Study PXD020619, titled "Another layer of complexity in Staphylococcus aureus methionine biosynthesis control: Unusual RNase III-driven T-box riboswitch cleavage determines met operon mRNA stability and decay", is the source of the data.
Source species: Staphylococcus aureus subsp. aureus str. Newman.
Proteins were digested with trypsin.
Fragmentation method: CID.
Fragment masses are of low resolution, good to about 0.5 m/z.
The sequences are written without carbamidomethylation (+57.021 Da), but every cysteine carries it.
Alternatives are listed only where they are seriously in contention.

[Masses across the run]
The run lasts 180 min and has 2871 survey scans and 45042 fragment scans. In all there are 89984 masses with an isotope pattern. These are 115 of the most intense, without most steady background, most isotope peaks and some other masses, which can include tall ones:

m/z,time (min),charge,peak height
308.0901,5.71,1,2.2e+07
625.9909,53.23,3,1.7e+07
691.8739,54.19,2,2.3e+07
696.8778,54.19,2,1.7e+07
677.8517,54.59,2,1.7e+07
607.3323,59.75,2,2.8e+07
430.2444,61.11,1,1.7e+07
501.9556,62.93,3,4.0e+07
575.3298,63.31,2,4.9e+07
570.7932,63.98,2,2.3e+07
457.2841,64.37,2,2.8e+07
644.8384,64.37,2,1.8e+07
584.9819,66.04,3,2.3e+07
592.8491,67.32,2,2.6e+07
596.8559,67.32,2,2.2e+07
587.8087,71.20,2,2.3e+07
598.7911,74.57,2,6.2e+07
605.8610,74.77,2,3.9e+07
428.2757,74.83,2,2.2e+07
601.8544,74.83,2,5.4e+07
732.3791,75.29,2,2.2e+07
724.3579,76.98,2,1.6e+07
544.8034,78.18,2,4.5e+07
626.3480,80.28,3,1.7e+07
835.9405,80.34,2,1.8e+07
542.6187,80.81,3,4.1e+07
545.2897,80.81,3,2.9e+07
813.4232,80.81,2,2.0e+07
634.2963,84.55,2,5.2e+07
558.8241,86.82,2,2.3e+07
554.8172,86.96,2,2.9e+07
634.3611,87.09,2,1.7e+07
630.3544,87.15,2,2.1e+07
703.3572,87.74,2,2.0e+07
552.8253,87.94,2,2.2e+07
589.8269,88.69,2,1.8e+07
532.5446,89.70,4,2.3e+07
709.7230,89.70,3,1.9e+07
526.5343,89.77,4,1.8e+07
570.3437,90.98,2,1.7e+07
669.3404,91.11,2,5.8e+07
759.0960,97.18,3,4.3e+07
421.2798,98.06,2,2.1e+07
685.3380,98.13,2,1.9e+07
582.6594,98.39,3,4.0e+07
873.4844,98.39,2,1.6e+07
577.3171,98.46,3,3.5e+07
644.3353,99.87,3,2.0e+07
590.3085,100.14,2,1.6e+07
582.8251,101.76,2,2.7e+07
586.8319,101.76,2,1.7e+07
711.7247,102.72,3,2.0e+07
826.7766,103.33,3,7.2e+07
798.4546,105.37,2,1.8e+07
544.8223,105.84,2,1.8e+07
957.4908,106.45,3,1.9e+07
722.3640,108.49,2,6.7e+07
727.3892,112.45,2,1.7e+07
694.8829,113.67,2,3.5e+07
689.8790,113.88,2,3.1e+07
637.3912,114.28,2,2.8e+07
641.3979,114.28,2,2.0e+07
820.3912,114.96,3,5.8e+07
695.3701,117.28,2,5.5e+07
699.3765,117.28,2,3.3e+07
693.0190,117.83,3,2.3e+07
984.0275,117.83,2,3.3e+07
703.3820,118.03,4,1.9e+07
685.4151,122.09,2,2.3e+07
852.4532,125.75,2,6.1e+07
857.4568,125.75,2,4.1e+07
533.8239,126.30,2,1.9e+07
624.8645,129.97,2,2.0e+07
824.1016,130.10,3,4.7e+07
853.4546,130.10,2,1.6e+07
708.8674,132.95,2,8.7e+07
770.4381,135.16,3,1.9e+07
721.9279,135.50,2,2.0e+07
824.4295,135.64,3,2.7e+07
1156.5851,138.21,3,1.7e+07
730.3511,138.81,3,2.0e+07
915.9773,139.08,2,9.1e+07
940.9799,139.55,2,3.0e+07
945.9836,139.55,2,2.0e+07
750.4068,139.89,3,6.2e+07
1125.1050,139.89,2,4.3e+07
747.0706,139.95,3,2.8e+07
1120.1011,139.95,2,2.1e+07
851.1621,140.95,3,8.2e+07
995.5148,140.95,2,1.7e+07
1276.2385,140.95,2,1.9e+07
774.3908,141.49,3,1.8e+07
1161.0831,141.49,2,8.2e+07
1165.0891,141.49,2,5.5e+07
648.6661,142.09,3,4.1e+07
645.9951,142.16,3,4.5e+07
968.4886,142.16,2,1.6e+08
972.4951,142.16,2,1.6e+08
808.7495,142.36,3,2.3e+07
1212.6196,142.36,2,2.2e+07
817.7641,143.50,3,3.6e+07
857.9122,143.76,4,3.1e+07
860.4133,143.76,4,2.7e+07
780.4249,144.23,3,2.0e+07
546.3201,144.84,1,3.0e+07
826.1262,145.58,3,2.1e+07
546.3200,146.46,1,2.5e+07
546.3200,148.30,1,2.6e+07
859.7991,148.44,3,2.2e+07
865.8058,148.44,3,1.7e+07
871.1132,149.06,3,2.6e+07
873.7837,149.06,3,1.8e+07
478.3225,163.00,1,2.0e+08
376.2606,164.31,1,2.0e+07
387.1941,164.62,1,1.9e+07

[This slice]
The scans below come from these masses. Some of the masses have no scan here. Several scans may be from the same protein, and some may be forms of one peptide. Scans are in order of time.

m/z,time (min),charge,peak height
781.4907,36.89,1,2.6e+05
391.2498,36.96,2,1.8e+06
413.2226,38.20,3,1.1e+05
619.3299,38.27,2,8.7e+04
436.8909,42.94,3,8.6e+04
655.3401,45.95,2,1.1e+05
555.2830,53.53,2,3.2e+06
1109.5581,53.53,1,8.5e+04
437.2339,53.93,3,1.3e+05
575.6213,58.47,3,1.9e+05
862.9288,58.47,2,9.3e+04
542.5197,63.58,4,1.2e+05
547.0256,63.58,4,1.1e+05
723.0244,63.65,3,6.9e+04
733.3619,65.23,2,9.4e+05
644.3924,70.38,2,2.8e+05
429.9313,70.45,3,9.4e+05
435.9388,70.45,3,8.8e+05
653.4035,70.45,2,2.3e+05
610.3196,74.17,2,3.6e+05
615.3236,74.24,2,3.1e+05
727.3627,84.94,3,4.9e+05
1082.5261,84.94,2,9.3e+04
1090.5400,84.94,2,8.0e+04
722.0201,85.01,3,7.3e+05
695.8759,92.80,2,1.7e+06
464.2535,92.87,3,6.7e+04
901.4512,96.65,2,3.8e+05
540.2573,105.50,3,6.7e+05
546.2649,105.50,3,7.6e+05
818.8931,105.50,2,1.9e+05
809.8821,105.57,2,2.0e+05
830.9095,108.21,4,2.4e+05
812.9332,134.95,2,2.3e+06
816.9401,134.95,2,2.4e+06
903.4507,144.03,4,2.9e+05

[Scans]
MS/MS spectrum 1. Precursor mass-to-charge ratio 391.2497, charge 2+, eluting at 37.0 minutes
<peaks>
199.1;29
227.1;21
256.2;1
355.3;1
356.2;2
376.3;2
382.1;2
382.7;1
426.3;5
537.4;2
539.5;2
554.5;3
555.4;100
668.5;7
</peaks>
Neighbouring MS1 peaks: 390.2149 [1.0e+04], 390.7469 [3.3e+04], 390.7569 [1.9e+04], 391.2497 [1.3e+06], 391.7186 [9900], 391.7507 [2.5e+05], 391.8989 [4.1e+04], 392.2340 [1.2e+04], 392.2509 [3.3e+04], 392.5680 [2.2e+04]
Matches:
* LIEAVTK(+8): very strong, 99%
Source protein: Large ribosomal subunit protein bL19 (rplS, A6QGE1)
Fragment assignments: a2 (199.1) | b2 (227.1) | y2 (256.2) | y3 (355.3) | b3 (356.2) | y4 (426.3) | y5-18 (537.4) | y5 (555.4) | y6 (668.5)

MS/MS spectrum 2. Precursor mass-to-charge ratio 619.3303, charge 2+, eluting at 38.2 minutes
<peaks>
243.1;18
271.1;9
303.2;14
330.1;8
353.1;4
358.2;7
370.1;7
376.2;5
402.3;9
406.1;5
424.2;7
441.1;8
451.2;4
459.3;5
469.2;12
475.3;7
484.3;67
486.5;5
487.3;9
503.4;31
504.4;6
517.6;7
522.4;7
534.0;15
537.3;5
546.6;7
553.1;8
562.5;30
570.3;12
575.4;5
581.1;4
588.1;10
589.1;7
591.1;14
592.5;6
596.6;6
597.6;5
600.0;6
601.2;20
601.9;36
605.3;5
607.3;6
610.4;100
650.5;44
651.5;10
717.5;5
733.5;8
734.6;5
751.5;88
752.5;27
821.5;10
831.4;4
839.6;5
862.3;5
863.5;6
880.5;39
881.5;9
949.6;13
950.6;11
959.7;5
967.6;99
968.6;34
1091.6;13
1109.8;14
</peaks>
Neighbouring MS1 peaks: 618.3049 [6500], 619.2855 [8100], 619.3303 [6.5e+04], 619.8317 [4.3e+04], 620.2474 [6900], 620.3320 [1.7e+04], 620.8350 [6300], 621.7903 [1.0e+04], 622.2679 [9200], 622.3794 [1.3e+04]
Matches:
* GGGVSETFTVRK: very strong, 99%
Source protein: Large ribosomal subunit protein bL19 (rplS, A6QGE1)
Fragment assignments: b4 (271.1) | y2 (303.2) | b5 (358.2) | y3 (402.3) | b6-18 (469.2) | y8^2 (484.3) | b6 (487.3) | y4 (503.4) | y4+i (504.4) | y9^2 (534.0) | y10^2 (562.5) | b7-18 (570.3) | y11^2 (591.1) | precursor-18^2 (610.4) | y5 (650.5) | y5+i (651.5) | b8-18 (717.5) | y6-18 (733.5) | y6 (751.5) | y6+i (752.5) | y7-17 (863.5) | y7 (880.5) | y7+i (881.5) | y8-18 (949.6) | y8 (967.6) | y8+i (968.6) | b11 (1091.6)

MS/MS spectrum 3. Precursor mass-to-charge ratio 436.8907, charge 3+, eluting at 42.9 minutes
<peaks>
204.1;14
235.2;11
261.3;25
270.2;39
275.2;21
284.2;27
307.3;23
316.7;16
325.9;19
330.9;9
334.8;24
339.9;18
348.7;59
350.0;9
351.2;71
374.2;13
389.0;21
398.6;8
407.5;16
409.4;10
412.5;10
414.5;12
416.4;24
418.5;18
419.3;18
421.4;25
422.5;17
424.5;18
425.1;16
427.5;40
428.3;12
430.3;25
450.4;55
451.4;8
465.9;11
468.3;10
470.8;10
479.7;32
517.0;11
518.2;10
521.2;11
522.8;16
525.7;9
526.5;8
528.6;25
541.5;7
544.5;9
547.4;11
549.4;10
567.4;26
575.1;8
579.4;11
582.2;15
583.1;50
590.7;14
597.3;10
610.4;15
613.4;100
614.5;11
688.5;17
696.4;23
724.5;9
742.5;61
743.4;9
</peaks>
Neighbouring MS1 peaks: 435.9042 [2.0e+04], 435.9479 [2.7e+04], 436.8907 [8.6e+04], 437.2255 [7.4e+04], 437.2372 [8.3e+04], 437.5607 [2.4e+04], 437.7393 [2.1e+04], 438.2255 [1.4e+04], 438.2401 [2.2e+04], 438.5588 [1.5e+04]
Matches:
* KHDSVEYVFGK: very strong, 99%
Source protein: 2-oxoglutarate dehydrogenase E1 component (odhA, A6QGW6)
Fragment assignments: y2 (204.1) | y5^2 (307.3) | b6^2 (348.7) | y3 (351.2) | y7^2 or b7-18^2 (421.4) | b7^2 (430.3) | y4 (450.4) | y4+i (451.4) | b4 (468.3) | b8^2 (479.7) | b5 (567.4) | y5 (613.4) | y5+i (614.5) | b6 (696.4) | y6 (742.5) | y6+i (743.4)

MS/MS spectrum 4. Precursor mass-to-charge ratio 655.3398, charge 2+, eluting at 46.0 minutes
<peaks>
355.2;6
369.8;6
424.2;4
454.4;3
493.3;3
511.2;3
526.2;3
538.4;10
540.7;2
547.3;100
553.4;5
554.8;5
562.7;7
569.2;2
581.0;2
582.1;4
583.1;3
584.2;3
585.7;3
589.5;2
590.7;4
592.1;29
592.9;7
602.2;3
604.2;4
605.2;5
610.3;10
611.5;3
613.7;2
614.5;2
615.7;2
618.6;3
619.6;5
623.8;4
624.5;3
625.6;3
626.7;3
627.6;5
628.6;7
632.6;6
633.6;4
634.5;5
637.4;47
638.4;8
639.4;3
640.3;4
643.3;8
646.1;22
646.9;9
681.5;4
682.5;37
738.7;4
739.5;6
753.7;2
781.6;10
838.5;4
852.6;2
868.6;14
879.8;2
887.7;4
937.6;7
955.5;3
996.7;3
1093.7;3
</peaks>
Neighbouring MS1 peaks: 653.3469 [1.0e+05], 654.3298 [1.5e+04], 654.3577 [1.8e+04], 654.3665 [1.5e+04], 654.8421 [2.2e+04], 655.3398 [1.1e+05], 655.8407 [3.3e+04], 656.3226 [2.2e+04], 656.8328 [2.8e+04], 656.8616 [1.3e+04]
Matches:
* ESPQSVEVVAEK(+8): very strong, 99%
Source protein: Alanine racemase (alr, A6QIR5) (or a close relative)
Fragment assignments: y3 (355.2) | b4-18 (424.2) | y4 (454.4) | y10-18^2 (538.4) | y10^2 (547.3) | y5 (553.4) | b6-18 (610.3) | precursor-18^2 (646.1) | y6 (682.5) | b7-18 (739.5) | y7 (781.6) | b8-18 (838.5) | y8 (868.6) | b9-18 (937.6) | b9 (955.5) | y10 (1093.7)

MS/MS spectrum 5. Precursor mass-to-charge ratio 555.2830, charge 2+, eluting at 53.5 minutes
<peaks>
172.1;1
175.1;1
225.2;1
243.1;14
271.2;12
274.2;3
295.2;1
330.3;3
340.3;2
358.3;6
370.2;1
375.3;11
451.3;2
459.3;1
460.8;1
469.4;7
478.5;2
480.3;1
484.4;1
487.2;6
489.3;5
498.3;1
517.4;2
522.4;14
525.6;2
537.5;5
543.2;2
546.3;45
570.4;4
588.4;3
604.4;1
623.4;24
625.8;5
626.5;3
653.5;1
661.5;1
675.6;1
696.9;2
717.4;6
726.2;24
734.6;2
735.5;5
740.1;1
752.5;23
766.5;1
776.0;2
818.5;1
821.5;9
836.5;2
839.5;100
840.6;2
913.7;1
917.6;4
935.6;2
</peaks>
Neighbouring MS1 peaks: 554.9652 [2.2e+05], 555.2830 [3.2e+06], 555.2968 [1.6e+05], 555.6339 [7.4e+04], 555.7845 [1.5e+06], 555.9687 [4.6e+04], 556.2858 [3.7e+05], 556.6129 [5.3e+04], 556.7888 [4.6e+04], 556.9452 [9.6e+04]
Against scan 2, this peptide measures about 128.09 Da lighter. Recurring here: that scan's b4 and b6. Moved by the same mass: that scan's y3 to 274.2 (y2 here), y4 to 375.3 (y3 here), y5 to 522.4 (y4 here), y6 to 623.4 (y5 here), y7 to 752.5 (y6 here).
Matches:
* GGGVSETFTVR: very strong, 99%
Source protein: Large ribosomal subunit protein bL19 (rplS, A6QGE1)
Fragment assignments: a4 (243.1) | b4 (271.2) | y2 (274.2) | a5 (330.3) | y3 (375.3) | b6-18 (469.4) | b6 (487.2) | y4 (522.4) | precursor-18^2 (546.3) | b7-18 (570.4) | b7 (588.4) | y5 (623.4) | b8-18 (717.4) | y6 (752.5) | y7-18 (821.5) | b9 (836.5) | y7 (839.5) | y7+i (840.6) | b10-18 (917.6) | b10 (935.6)

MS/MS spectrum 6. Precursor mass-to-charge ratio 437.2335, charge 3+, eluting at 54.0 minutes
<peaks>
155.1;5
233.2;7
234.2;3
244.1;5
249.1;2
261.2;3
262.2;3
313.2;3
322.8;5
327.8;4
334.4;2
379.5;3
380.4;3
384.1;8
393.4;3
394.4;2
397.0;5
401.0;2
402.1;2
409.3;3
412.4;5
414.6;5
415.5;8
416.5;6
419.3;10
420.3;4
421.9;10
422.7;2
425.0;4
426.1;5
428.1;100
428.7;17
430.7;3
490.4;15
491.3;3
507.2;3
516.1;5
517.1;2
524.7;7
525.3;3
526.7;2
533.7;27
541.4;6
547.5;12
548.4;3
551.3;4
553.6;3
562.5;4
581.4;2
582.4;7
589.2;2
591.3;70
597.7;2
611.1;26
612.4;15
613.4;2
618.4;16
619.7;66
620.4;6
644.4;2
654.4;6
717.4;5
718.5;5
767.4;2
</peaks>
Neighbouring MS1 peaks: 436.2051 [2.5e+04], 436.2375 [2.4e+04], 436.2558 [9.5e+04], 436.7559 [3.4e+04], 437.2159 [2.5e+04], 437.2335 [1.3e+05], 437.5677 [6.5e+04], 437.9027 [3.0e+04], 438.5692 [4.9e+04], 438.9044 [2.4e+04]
Matches:
* AGDSVILIDNHR: very strong, 99%
Source protein: Alanine racemase (alr, A6QIR5) (or a close relative)
Fragment assignments: b3 (244.1) | y8^2 (490.4) | y9^2 (533.7) | y4 (541.4) | y10^2 (591.3) | y11-18^2 (611.1) | y11^2 (619.7) | y5 (654.4) | y6 (767.4)

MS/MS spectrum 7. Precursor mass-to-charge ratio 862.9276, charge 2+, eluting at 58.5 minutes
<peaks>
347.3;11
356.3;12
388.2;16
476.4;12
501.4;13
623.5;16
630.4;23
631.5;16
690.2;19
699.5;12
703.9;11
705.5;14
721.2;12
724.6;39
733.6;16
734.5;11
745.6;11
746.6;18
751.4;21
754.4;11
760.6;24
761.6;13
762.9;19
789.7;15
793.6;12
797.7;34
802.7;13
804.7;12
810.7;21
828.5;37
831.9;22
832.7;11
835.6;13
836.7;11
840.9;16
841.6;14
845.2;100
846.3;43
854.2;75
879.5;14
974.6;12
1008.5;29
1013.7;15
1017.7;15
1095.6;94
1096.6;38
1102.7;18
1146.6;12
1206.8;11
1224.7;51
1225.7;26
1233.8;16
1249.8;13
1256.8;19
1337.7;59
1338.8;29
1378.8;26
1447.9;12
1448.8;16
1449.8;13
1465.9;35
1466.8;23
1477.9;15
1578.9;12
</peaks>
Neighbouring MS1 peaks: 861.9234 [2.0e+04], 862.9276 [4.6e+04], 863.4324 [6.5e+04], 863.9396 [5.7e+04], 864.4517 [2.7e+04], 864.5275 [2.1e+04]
Matches:
* MKQLESEQQFESLK: very strong, 99%
Source protein: Thioredoxin homolog (NWMN_1637, A0A0H3K931)
Fragment assignments: y3 (347.3) | b3 (388.2) | y4 (476.4) | b4 (501.4) | y5 (623.5) | b5 (630.4) | b6-18 (699.5) | y12-18^2 or b12-18^2 (724.6) | y6 (751.4) | y13^2 (797.7) | b7-18 (828.5) | precursor-18^2 (854.2) | y7 (879.5) | b8 (974.6) | y8 (1008.5) | y9 (1095.6) | y9+i (1096.6) | b9 (1102.7) | y10 (1224.7) | y10+i (1225.7) | b10 (1249.8) | y11 (1337.7) | y11+i (1338.8) | b11 (1378.8) | b12-18 or y12-18 (1447.9) | y12-17 or b12-17 (1448.8) | y12 (1465.9) | y12+i (1466.8) | b13 (1578.9)

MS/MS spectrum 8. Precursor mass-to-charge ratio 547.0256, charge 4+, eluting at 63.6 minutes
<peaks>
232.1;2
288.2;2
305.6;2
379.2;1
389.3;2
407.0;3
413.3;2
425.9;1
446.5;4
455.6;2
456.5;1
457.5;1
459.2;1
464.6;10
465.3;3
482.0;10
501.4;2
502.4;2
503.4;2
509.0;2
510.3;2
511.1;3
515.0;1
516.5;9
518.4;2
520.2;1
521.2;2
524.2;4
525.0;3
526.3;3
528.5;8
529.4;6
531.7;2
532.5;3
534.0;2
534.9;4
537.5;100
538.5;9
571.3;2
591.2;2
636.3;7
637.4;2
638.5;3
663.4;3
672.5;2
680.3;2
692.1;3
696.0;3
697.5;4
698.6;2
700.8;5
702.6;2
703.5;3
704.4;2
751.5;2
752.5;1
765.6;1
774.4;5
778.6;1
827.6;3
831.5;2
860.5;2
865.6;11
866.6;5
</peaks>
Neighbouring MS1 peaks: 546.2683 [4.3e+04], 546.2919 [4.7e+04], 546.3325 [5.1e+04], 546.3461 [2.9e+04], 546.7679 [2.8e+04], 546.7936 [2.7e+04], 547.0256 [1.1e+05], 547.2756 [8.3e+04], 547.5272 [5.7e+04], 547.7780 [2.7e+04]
Matches:
* YK(+8)GPIAFEYTHINNNTER(+10): weak, 55%
* another sequence or form: weak, 45%
Source protein: 2-oxoglutarate dehydrogenase E1 component (odhA, A6QGW6), if the peptide is right
Fragment assignments: y12^3 (516.5) | y10^2 (636.3) | b6 (638.5) | y11^2 (700.8) | y12^2 (774.4)

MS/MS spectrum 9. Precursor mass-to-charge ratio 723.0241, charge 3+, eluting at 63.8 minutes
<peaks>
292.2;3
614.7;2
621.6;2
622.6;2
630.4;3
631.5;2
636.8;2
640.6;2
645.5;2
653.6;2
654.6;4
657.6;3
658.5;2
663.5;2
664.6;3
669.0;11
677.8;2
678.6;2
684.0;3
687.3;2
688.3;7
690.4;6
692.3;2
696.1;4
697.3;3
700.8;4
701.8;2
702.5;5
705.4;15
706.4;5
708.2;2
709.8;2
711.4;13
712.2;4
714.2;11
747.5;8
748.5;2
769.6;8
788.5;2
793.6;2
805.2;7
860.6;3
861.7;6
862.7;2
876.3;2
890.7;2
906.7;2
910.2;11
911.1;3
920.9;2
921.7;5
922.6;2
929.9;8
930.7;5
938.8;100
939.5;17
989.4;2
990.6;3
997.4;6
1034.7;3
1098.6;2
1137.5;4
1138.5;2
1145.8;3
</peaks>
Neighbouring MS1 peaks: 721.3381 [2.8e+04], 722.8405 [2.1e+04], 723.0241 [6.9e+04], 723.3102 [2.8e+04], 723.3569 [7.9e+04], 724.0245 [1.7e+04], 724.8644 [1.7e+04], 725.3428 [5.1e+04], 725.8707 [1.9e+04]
Matches:
* YKGPIAFEYTHINNNTER: very strong, 99%
Source protein: 2-oxoglutarate dehydrogenase E1 component (odhA, A6QGW6)
Fragment assignments: b2 (292.2) | b6 (630.4) | b11^2 (654.6) | y17^3 (669.0) | y11^2 (696.1) | y6 (747.5) | y6+i (748.5) | y12^2 (769.6) | y13^2 (805.2) | y7 (860.6) | y14^2 (861.7) | y15^2 (910.2) | y16-18^2 or y16-17^2 (929.9) | y16^2 (938.8) | y9 (1098.6)

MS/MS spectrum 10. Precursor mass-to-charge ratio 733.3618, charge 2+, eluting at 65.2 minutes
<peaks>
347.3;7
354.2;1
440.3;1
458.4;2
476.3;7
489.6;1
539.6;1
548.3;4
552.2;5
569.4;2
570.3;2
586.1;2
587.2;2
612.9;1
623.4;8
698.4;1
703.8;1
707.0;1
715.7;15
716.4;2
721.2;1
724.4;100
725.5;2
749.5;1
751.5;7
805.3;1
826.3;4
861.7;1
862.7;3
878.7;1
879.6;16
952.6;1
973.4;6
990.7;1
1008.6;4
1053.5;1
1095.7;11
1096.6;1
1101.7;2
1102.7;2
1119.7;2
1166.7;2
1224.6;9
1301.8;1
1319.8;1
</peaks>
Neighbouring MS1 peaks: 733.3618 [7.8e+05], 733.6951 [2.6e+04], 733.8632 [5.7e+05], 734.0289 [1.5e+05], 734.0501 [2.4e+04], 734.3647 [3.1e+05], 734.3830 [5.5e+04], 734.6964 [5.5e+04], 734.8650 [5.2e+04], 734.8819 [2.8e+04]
Relative to scan 7, the neutral mass is about 259.13 Da lighter. The peaks in common include that scan's y3, y4, y5, y6, y7, y8, y9 and y10. Shifted by that mass: scan 7's b8 to 715.7 (b6 here).
Matches:
* QLESEQQFESLK: very strong, 99%
Source protein: Thioredoxin homolog (NWMN_1637, A0A0H3K931)
Fragment assignments: y3 (347.3) | y4 (476.3) | y9^2 (548.3) | b5-18 (569.4) | y5 (623.4) | b6 (715.7) | precursor-18^2 (724.4) | y6 (751.5) | b7-17 (826.3) | y7-17 (862.7) | y7 (879.6) | b8-17 (973.4) | y8 (1008.6) | y9 (1095.7) | y9+i (1096.6) | b9-18 (1101.7) | b9-18+i (1102.7) | y10 (1224.6)

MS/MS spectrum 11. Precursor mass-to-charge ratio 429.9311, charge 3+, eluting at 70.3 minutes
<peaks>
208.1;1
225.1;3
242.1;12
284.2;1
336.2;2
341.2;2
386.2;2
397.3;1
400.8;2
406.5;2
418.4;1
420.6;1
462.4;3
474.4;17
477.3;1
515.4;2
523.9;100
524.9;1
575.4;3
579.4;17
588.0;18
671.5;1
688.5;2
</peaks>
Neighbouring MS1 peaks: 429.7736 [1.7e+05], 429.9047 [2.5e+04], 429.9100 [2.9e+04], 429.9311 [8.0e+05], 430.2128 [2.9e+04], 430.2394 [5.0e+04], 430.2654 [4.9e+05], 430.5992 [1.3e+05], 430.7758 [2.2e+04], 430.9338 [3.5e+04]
Matches:
* IQVFEGVVIKR: very strong, 99%
Source protein: Large ribosomal subunit protein bL19 (rplS, A6QGE1)
Fragment assignments: b2-17 (225.1) | b2 (242.1) | b3 (341.2) | y8^2 (474.4) | y9^2 (523.9) | y10^2 (588.0)

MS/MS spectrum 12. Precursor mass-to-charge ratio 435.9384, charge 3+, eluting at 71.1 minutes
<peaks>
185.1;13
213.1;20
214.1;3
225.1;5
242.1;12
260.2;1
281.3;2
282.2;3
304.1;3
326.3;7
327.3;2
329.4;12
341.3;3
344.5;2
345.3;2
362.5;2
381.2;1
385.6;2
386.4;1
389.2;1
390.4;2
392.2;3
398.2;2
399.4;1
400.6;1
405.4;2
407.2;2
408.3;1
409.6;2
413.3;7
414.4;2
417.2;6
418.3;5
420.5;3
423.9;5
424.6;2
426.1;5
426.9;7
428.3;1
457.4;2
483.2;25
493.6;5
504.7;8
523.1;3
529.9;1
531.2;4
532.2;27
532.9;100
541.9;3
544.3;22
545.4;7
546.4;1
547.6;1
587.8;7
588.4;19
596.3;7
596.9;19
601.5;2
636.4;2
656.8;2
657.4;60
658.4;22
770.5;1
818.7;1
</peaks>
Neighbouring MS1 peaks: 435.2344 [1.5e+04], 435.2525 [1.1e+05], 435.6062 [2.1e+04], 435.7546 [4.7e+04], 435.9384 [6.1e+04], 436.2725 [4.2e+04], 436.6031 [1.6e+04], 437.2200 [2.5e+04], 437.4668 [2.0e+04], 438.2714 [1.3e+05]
Compared with scan 11, this peptide measures about 18.02 Da heavier. The peaks in common include that scan's b2 and b3. Shifted by that mass, divided by the ion's charge: scan 11's y8^2 to 483.2, y9^2 to 532.9, y10^2 to 596.9.
Matches:
* IQVFEGVVIK(+8)R(+10): very strong, 99%
Source protein: Large ribosomal subunit protein bL19 (rplS, A6QGE1)
Fragment assignments: y1 (185.1) | b2 (242.1) | b3 (341.3) | y6^2 (345.3) | y8^2 (483.2) | y9^2 (532.9) | y10^2 (596.9)

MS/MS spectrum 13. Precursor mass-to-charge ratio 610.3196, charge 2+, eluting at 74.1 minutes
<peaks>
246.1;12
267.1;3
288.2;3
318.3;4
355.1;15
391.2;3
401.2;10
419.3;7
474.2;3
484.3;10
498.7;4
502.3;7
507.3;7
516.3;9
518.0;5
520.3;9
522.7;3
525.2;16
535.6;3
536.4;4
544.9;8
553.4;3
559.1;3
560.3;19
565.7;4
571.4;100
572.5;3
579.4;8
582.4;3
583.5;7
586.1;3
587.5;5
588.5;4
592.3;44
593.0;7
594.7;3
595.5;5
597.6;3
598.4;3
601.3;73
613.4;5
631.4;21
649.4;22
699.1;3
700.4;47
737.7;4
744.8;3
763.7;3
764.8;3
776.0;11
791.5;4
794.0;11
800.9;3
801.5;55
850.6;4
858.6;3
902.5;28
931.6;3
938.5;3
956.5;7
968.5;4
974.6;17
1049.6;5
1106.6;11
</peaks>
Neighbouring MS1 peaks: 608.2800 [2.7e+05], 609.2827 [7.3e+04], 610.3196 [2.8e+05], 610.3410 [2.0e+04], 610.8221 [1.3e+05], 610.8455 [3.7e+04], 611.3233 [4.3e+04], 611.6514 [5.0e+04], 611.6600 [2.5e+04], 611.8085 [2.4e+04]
Matches:
* IGFTTEPIDAR: very strong, 99%
Source protein: 2-oxoglutarate dehydrogenase E1 component (odhA, A6QGW6)
Fragment assignments: y2 (246.1) | b3 (318.3) | a4 (391.2) | b4-18 or y7^2 (401.2) | b4 (419.3) | b5-18 (502.3) | y9-18^2 (516.3) | b5 (520.3) | y9^2 (525.2) | y10-18^2 (544.9) | y5-18 (553.4) | y5 (571.4) | y5+i (572.5) | precursor-18^2 (601.3) | b6-18 (631.4) | b6 (649.4) | y6 (700.4) | y7 (801.5) | y8 (902.5) | b9-18 (956.5) | b9 (974.6) | y9 (1049.6) | y10 (1106.6)

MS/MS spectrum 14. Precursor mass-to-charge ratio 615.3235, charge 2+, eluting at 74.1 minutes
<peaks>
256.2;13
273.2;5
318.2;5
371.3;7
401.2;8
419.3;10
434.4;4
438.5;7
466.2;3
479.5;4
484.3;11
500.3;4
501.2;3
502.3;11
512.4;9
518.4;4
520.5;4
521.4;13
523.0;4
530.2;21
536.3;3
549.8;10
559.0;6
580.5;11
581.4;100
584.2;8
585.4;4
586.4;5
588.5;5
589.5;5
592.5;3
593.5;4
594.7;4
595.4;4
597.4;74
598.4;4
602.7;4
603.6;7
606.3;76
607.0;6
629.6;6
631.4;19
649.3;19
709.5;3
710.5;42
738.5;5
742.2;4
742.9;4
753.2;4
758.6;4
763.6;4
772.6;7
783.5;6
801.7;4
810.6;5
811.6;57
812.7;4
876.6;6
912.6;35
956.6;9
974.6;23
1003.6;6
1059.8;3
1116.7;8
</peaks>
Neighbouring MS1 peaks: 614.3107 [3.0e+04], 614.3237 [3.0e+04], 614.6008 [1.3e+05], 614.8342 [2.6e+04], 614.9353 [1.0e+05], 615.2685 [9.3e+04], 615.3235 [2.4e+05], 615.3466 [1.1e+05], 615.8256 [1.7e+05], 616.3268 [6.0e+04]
Against scan 13, the neutral mass is about 10.01 Da heavier. The peaks in common include that scan's b3, b4, b5, b6 and b9. Shifted by that mass: scan 13's y2 to 256.2, y5 to 581.4, y6 to 710.5, y7 to 811.6, y8 to 912.6.
Matches:
* IGFTTEPIDAR(+10): very strong, 99%
Source protein: 2-oxoglutarate dehydrogenase E1 component (odhA, A6QGW6)
Fragment assignments: y2 (256.2) | b3 (318.2) | y3 (371.3) | b4-18 (401.2) | b4 (419.3) | y4 (484.3) | b5-18 (502.3) | b5 (520.5) | y9-18^2 (521.4) | y9^2 (530.2) | y10-18^2 (549.8) | y5 (581.4) | precursor-18^2 (606.3) | b6-18 (631.4) | b6 (649.3) | y6 (710.5) | y7 (811.6) | y7+i (812.7) | y8 (912.6) | b9-18 (956.6) | b9 (974.6) | y10 (1116.7)

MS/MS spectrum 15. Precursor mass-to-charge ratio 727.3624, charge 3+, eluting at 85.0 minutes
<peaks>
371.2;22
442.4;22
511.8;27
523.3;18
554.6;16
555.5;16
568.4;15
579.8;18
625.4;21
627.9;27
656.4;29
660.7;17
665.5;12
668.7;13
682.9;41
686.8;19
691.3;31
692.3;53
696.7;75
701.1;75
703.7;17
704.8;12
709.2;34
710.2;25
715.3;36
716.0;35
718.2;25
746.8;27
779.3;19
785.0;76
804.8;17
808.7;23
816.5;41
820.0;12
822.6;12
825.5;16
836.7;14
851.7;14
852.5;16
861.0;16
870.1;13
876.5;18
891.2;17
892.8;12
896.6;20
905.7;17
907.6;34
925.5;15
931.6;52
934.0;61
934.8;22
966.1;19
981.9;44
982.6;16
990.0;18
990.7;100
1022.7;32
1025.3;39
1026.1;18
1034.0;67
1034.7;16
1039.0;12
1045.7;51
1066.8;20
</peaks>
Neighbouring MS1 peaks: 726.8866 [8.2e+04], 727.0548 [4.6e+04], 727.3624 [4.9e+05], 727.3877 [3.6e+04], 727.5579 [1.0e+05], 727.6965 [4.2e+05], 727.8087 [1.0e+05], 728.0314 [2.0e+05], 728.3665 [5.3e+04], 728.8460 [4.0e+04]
Matches:
* ISIDK(+8)EGGVDLNDCTLASEK(+8): very strong, 99%
Source protein: Ribosome maturation factor RimP (rimP, A6QGG5)
Fragment assignments: y3 (371.2) | y4 (442.4) | b10^2 (511.8) | y9^2 (523.3) | y5 (555.5) | b11^2 (568.4) | y10^2 (579.8) | b12^2 (625.4) | y6 (656.4) | b13^2 (682.9) | y13^2 (715.3) | y15^2 or b8 (808.7) | y7 (816.5) | b16^2 (870.1) | y16^2 (876.5) | b17^2 (905.7) | b9 (907.6) | y8 (931.6) | y17^2 (934.0) | y18^2 (990.7) | b10 (1022.7) | y19^2 (1034.0) | y9 (1045.7)

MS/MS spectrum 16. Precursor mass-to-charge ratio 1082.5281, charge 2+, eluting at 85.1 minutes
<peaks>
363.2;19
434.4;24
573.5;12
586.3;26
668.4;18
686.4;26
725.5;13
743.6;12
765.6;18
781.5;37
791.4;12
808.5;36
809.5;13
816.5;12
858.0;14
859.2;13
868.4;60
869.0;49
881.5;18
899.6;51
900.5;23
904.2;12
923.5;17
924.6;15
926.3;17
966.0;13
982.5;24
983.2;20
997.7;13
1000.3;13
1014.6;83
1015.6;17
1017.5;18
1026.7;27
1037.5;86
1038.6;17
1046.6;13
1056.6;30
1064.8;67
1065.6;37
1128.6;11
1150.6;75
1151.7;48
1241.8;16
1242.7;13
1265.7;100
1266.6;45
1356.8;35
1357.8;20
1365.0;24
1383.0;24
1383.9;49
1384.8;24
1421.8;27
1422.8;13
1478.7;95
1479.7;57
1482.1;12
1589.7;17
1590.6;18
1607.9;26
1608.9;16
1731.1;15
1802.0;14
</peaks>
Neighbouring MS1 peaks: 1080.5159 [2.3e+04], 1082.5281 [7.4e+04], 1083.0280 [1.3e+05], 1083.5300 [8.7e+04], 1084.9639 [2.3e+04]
Matches:
* ISIDKEGGVDLNDCTLASEK: very strong, 99%
Source protein: Ribosome maturation factor RimP (rimP, A6QGG5)
Fragment assignments: y3 (363.2) | y4 (434.4) | b6-18 (668.4) | b6 (686.4) | b7-18 (725.5) | b7 (743.6) | y7-17 (791.4) | y7 (808.5) | y7+i (809.5) | y16^2 (868.4) | b9-18 (881.5) | b9 (899.6) | b9+i (900.5) | y8 (923.5) | y18^2 (982.5) | b10 (1014.6) | b10+i (1015.6) | y9 (1037.5) | y9+i (1038.6) | y10 (1150.6) | y10+i (1151.7) | b12 (1241.8) | b12+i (1242.7) | y11 (1265.7) | y11+i (1266.6) | b13 (1356.8) | b13+i (1357.8) | y13 (1421.8) | y13+i (1422.8) | y14 (1478.7) | y14+i (1479.7) | y15 (1607.9) | y15+i (1608.9) | b17 (1802.0)

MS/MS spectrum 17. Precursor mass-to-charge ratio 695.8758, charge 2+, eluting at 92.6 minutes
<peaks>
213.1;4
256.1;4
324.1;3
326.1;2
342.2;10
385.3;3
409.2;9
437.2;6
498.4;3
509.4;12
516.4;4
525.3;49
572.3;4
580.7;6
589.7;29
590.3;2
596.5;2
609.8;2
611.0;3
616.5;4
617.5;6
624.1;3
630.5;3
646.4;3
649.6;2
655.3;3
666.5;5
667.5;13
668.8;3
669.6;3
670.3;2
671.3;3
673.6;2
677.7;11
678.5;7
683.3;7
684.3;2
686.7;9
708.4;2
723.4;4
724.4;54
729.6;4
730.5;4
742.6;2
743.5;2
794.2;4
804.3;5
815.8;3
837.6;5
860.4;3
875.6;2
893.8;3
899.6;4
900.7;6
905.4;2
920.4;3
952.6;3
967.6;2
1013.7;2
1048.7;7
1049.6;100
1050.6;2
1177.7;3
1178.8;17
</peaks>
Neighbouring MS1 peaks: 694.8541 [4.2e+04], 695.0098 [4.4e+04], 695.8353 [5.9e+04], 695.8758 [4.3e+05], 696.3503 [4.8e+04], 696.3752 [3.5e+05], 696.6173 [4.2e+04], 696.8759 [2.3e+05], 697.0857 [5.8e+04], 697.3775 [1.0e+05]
Matches:
* VIEPDLPELEAR(+10): very strong, 99%
Source protein: Thioredoxin homolog (NWMN_1637, A0A0H3K931)
Fragment assignments: y2 (256.1) | b3-18 (324.1) | b3 (342.2) | y3 (385.3) | y4 (498.4) | y9^2 (525.3) | y10^2 (589.7) | b6 (667.5) | precursor-18^2 (686.7) | y6 (724.4) | y7 (837.6) | b8-18 (875.6) | y8 (952.6) | y9 (1049.6) | y9+i (1050.6) | y10 (1178.8)

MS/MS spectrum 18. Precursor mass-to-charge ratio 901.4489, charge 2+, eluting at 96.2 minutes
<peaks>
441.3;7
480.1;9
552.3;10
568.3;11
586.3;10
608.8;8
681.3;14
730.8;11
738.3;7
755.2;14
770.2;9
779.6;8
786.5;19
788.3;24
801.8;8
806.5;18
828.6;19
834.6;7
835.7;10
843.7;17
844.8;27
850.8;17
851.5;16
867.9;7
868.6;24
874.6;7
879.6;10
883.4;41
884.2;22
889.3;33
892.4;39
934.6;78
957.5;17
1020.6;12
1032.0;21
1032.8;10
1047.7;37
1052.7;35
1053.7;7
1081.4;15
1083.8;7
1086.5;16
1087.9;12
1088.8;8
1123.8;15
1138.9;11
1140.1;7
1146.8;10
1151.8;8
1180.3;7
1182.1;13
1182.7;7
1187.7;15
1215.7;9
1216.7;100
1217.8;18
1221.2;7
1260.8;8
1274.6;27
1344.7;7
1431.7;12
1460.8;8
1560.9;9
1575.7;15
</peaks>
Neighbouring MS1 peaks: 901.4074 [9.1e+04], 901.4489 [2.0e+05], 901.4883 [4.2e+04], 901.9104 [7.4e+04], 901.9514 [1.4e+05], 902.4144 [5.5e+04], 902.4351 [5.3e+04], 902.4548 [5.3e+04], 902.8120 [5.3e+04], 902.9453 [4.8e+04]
Matches:
* QIESGAPVDVFMSANTK(+8): strong, 90%
Source protein: Molybdenum ABC transporter, periplasmic molybdate-binding protein (modA, A0A0H3K9Z9)
Fragment assignments: b6-18 (568.3) | b6 (586.3) | y11^2 (608.8) | y7 (806.5) | b9-18 (879.6) | precursor-18^2 (892.4) | y9 (1020.6) | y11 (1216.7) | y11+i (1217.8) | b12 (1274.6) | y14 (1431.7) | y15 (1560.9)

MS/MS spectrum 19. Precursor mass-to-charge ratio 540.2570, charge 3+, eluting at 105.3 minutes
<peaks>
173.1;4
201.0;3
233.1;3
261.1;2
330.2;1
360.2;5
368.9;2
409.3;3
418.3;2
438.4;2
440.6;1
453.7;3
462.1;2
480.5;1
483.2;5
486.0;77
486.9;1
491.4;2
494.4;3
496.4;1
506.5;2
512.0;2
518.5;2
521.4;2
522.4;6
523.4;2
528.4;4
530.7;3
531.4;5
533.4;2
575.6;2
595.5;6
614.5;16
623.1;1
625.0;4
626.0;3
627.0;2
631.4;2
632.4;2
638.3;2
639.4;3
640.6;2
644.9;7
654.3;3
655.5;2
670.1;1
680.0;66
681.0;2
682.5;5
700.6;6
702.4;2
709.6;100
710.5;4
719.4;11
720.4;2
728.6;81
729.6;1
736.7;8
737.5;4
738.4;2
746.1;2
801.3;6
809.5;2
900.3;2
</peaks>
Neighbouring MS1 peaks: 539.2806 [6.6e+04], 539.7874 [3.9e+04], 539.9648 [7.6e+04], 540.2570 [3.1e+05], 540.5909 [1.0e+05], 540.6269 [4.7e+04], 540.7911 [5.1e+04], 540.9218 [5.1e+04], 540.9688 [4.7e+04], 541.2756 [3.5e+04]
Matches:
* YPMFDFVSVDRDK: very strong, 99%
Source protein: Thioredoxin homolog (NWMN_1637, A0A0H3K931)
Fragment assignments: a2 (233.1) | b2 (261.1) | y6^2 (360.2) | y3 (418.3) | y8^2 (483.2) | y12^3 (486.0) | b8^2 (494.4) | y4 (533.4) | y10^2 (614.5) | b5 (654.3) | y11^2 (680.0) | y6 (719.4) | y6+i (720.4) | y12^2 (728.6) | b12^2 (736.7) | b6 (801.3)

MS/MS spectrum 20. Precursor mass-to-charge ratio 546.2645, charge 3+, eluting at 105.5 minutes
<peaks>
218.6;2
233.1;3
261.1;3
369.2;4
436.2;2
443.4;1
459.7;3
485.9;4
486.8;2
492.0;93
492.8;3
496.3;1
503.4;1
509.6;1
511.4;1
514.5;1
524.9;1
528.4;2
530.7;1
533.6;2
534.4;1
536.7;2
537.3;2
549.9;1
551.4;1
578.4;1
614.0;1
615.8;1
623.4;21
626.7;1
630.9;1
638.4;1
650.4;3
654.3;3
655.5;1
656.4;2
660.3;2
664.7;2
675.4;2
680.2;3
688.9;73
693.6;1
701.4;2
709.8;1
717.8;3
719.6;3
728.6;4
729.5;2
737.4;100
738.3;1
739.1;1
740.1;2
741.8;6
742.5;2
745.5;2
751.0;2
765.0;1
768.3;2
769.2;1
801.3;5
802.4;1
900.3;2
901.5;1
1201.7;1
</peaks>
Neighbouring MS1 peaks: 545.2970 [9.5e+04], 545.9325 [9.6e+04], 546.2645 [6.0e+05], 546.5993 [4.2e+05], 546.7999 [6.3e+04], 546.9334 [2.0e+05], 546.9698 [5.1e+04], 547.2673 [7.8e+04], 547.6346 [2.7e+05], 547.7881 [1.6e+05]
Against scan 19, this peptide measures about 18.02 Da heavier. Recurring here: scan 19's b2, b5 and b6. Shifted by that mass, divided by the ion's charge: that scan's y6^2 to 369.2, y10^2 to 623.4, y11^2 to 688.9.
Matches:
* YPMFDFVSVDR(+10)DK(+8): very strong, 99%
Source protein: Thioredoxin homolog (NWMN_1637, A0A0H3K931)
Fragment assignments: a2 (233.1) | b2 (261.1) | y6^2 (369.2) | y11^3 (459.7) | y12^3 or y8^2 (492.0) | y10^2 (623.4) | y5 (650.4) | b5 (654.3) | b5+i (655.5) | y11^2 (688.9) | y12-18^2 (728.6) | y6 or y12^2 (737.4) | b12^2 (741.8) | b6 (801.3) | b6+i (802.4)

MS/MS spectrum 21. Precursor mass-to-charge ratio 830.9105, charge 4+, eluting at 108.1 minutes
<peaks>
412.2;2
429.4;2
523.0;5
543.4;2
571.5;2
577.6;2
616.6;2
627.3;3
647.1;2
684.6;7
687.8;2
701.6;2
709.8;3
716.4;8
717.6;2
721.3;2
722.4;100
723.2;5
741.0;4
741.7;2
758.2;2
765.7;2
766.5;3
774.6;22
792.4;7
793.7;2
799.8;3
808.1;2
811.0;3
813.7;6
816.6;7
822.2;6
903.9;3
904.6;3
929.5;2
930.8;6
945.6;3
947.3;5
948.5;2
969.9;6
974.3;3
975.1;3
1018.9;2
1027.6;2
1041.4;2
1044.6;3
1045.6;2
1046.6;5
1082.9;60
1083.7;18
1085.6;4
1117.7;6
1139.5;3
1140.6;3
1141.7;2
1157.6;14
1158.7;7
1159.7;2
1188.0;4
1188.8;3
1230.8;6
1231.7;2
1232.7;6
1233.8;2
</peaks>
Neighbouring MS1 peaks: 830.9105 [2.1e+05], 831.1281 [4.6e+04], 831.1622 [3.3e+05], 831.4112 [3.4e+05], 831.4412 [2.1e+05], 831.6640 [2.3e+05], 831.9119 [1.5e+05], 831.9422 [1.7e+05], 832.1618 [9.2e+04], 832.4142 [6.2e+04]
Matches:
* ISEAMDANDPIPEMYYLDVASPGAERPIKK: strong, 90%
Source protein: Ribosome maturation factor RimP (rimP, A6QGG5)
Fragment assignments: y19^3 (722.4) | b9 (947.3) | b9+i (948.5) | b10 (1044.6) | b10+i (1045.6) | y19^2 or y10 (1082.9) | b11-17 (1140.6) | b11-17+i (1141.7) | b11 (1157.6) | b11+i (1158.7)

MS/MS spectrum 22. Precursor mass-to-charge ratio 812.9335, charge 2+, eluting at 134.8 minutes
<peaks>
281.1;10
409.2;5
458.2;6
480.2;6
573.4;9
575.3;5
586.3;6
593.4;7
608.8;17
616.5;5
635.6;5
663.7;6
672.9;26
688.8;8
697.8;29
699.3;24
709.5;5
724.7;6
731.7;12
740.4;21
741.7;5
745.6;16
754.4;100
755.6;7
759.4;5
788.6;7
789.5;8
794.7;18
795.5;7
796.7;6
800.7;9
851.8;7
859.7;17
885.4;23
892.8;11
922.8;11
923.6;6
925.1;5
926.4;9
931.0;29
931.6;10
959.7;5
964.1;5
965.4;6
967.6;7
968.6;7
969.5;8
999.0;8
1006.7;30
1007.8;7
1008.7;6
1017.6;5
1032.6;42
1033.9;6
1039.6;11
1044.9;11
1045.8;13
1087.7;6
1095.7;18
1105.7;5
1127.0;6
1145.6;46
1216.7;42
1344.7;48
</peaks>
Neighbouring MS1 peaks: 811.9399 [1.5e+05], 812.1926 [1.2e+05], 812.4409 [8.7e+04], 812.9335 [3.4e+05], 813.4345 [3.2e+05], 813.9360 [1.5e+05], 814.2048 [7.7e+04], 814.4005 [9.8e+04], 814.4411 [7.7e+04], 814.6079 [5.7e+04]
Matches:
* KSIEQIDAFLAQYV: very strong, 99%
Source protein: Thioredoxin homolog (NWMN_1637, A0A0H3K931)
Fragment assignments: y2 (281.1) | y3 (409.2) | b4 (458.2) | y4 (480.2) | b10^2 (573.4) | y5-18 (575.3) | b5 (586.3) | y5 (593.4) | b11^2 (608.8) | b12^2 (672.9) | b6 (699.3) | y6 (740.4) | b13^2 (754.4) | b8 (885.4) | y8 (926.4) | b9 (1032.6) | y9 (1039.6) | b10 (1145.6) | b11 (1216.7) | b12 (1344.7)

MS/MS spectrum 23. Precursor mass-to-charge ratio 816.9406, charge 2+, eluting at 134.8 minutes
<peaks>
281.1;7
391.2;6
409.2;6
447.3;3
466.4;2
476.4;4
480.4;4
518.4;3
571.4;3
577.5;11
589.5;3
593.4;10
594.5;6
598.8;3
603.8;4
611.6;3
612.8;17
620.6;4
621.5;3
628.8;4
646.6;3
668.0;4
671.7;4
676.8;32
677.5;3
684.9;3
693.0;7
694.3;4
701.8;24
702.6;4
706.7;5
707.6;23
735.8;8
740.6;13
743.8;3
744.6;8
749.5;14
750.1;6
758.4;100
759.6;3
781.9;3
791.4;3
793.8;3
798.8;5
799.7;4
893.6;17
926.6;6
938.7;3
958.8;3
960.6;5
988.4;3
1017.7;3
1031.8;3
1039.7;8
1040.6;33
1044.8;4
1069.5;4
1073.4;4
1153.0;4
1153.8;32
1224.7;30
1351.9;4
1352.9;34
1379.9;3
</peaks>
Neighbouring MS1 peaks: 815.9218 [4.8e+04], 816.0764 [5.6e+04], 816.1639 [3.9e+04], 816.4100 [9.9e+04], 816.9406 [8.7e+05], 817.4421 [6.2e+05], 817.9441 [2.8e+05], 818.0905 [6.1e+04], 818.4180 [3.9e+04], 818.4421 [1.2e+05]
Compared with scan 22, the neutral mass is about 8.01 Da heavier. The peaks in common include scan 22's y3, y4, y5, y6, y8 and y9. Shifted by that mass: scan 22's b4 to 466.4, b5 to 594.5, b6 to 707.6, b8 to 893.6, b9 to 1040.6.
Matches:
* K(+8)SIEQIDAFLAQYV: very strong, 99%
Source protein: Thioredoxin homolog (NWMN_1637, A0A0H3K931)
Fragment assignments: y3-18 (391.2) | y3 (409.2) | b4 (466.4) | y4 (480.4) | b5-17 (577.5) | y5 (593.4) | b5 (594.5) | b11^2 (612.8) | b12^2 (676.8) | b6 (707.6) | y6 (740.6) | b13-18^2 (749.5) | b13^2 (758.4) | b8 (893.6) | y8 (926.6) | y9 (1039.7) | b9 (1040.6) | b10 (1153.8) | b11 (1224.7) | b12 (1352.9)

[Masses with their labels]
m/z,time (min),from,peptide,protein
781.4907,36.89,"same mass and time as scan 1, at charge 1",LIEAVTK(+8),rplS
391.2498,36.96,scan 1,LIEAVTK(+8),rplS
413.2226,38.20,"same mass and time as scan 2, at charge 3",GGGVSETFTVRK,rplS
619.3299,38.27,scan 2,GGGVSETFTVRK,rplS
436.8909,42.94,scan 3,KHDSVEYVFGK,odhA
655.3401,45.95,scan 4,ESPQSVEVVAEK(+8),alr (or a close relative)
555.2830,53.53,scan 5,GGGVSETFTVR,rplS
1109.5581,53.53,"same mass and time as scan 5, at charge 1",GGGVSETFTVR,rplS
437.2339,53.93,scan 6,AGDSVILIDNHR,alr (or a close relative)
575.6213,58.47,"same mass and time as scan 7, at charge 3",MKQLESEQQFESLK,Thioredoxin homolog (A0A0H3K931)
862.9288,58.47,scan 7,MKQLESEQQFESLK,Thioredoxin homolog (A0A0H3K931)
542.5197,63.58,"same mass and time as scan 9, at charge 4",YKGPIAFEYTHINNNTER,odhA
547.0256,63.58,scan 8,YK(+8)GPIAFEYTHINNNTER(+10) (uncertain),"odhA, if the peptide is right"
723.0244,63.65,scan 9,YKGPIAFEYTHINNNTER,odhA
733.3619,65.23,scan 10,QLESEQQFESLK,Thioredoxin homolog (A0A0H3K931)
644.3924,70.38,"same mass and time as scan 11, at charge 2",IQVFEGVVIKR,rplS
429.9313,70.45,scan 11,IQVFEGVVIKR,rplS
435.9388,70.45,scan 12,IQVFEGVVIK(+8)R(+10),rplS
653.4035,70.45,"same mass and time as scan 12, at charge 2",IQVFEGVVIK(+8)R(+10),rplS
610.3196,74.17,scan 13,IGFTTEPIDAR,odhA
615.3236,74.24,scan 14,IGFTTEPIDAR(+10),odhA
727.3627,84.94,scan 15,ISIDK(+8)EGGVDLNDCTLASEK(+8),rimP
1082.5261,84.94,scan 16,ISIDKEGGVDLNDCTLASEK,rimP
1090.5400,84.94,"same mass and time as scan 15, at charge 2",ISIDK(+8)EGGVDLNDCTLASEK(+8),rimP
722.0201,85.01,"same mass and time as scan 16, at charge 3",ISIDKEGGVDLNDCTLASEK,rimP
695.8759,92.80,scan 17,VIEPDLPELEAR(+10),Thioredoxin homolog (A0A0H3K931)
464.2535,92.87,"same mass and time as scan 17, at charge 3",VIEPDLPELEAR(+10),Thioredoxin homolog (A0A0H3K931)
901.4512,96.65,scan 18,QIESGAPVDVFMSANTK(+8),modA
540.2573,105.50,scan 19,YPMFDFVSVDRDK,Thioredoxin homolog (A0A0H3K931)
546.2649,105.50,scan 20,YPMFDFVSVDR(+10)DK(+8),Thioredoxin homolog (A0A0H3K931)
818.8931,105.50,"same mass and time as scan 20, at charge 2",YPMFDFVSVDR(+10)DK(+8),Thioredoxin homolog (A0A0H3K931)
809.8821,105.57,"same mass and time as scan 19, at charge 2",YPMFDFVSVDRDK,Thioredoxin homolog (A0A0H3K931)
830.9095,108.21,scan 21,ISEAMDANDPIPEMYYLDVASPGAERPIKK,rimP
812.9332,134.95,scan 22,KSIEQIDAFLAQYV,Thioredoxin homolog (A0A0H3K931)
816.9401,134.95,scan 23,K(+8)SIEQIDAFLAQYV,Thioredoxin homolog (A0A0H3K931)
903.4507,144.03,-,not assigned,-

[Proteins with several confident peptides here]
- Scans 1, 2, 5, 11 and 12: 4 peptides of Large ribosomal subunit protein bL19 (rplS, A6QGE1). These scans cover residues 6-12, 42-52 and 54-65 of its 116 residues.
- Scans 3, 9, 13 and 14: 3 peptides of 2-oxoglutarate dehydrogenase E1 component (odhA, A6QGW6). These scans cover residues 145-162, 391-401 and 477-487 of its 932 residues. Scan 8 may belong here too.
- Scans 4 and 6: 2 peptides of Alanine racemase (alr, A6QIR5). These scans cover residues 325-348 of its 382 residues. Each could also come from a close relative.
- Scans 7, 10, 17, 19, 20, 22 and 23: 5 peptides of Thioredoxin homolog (NWMN_1637, A0A0H3K931). These scans cover residues 1-14, 32-56 and 90-103 of its 103 residues.
- Scans 15, 16 and 21: 2 peptides of Ribosome maturation factor RimP (rimP, A6QGG5). These scans cover residues 39-88 of its 155 residues.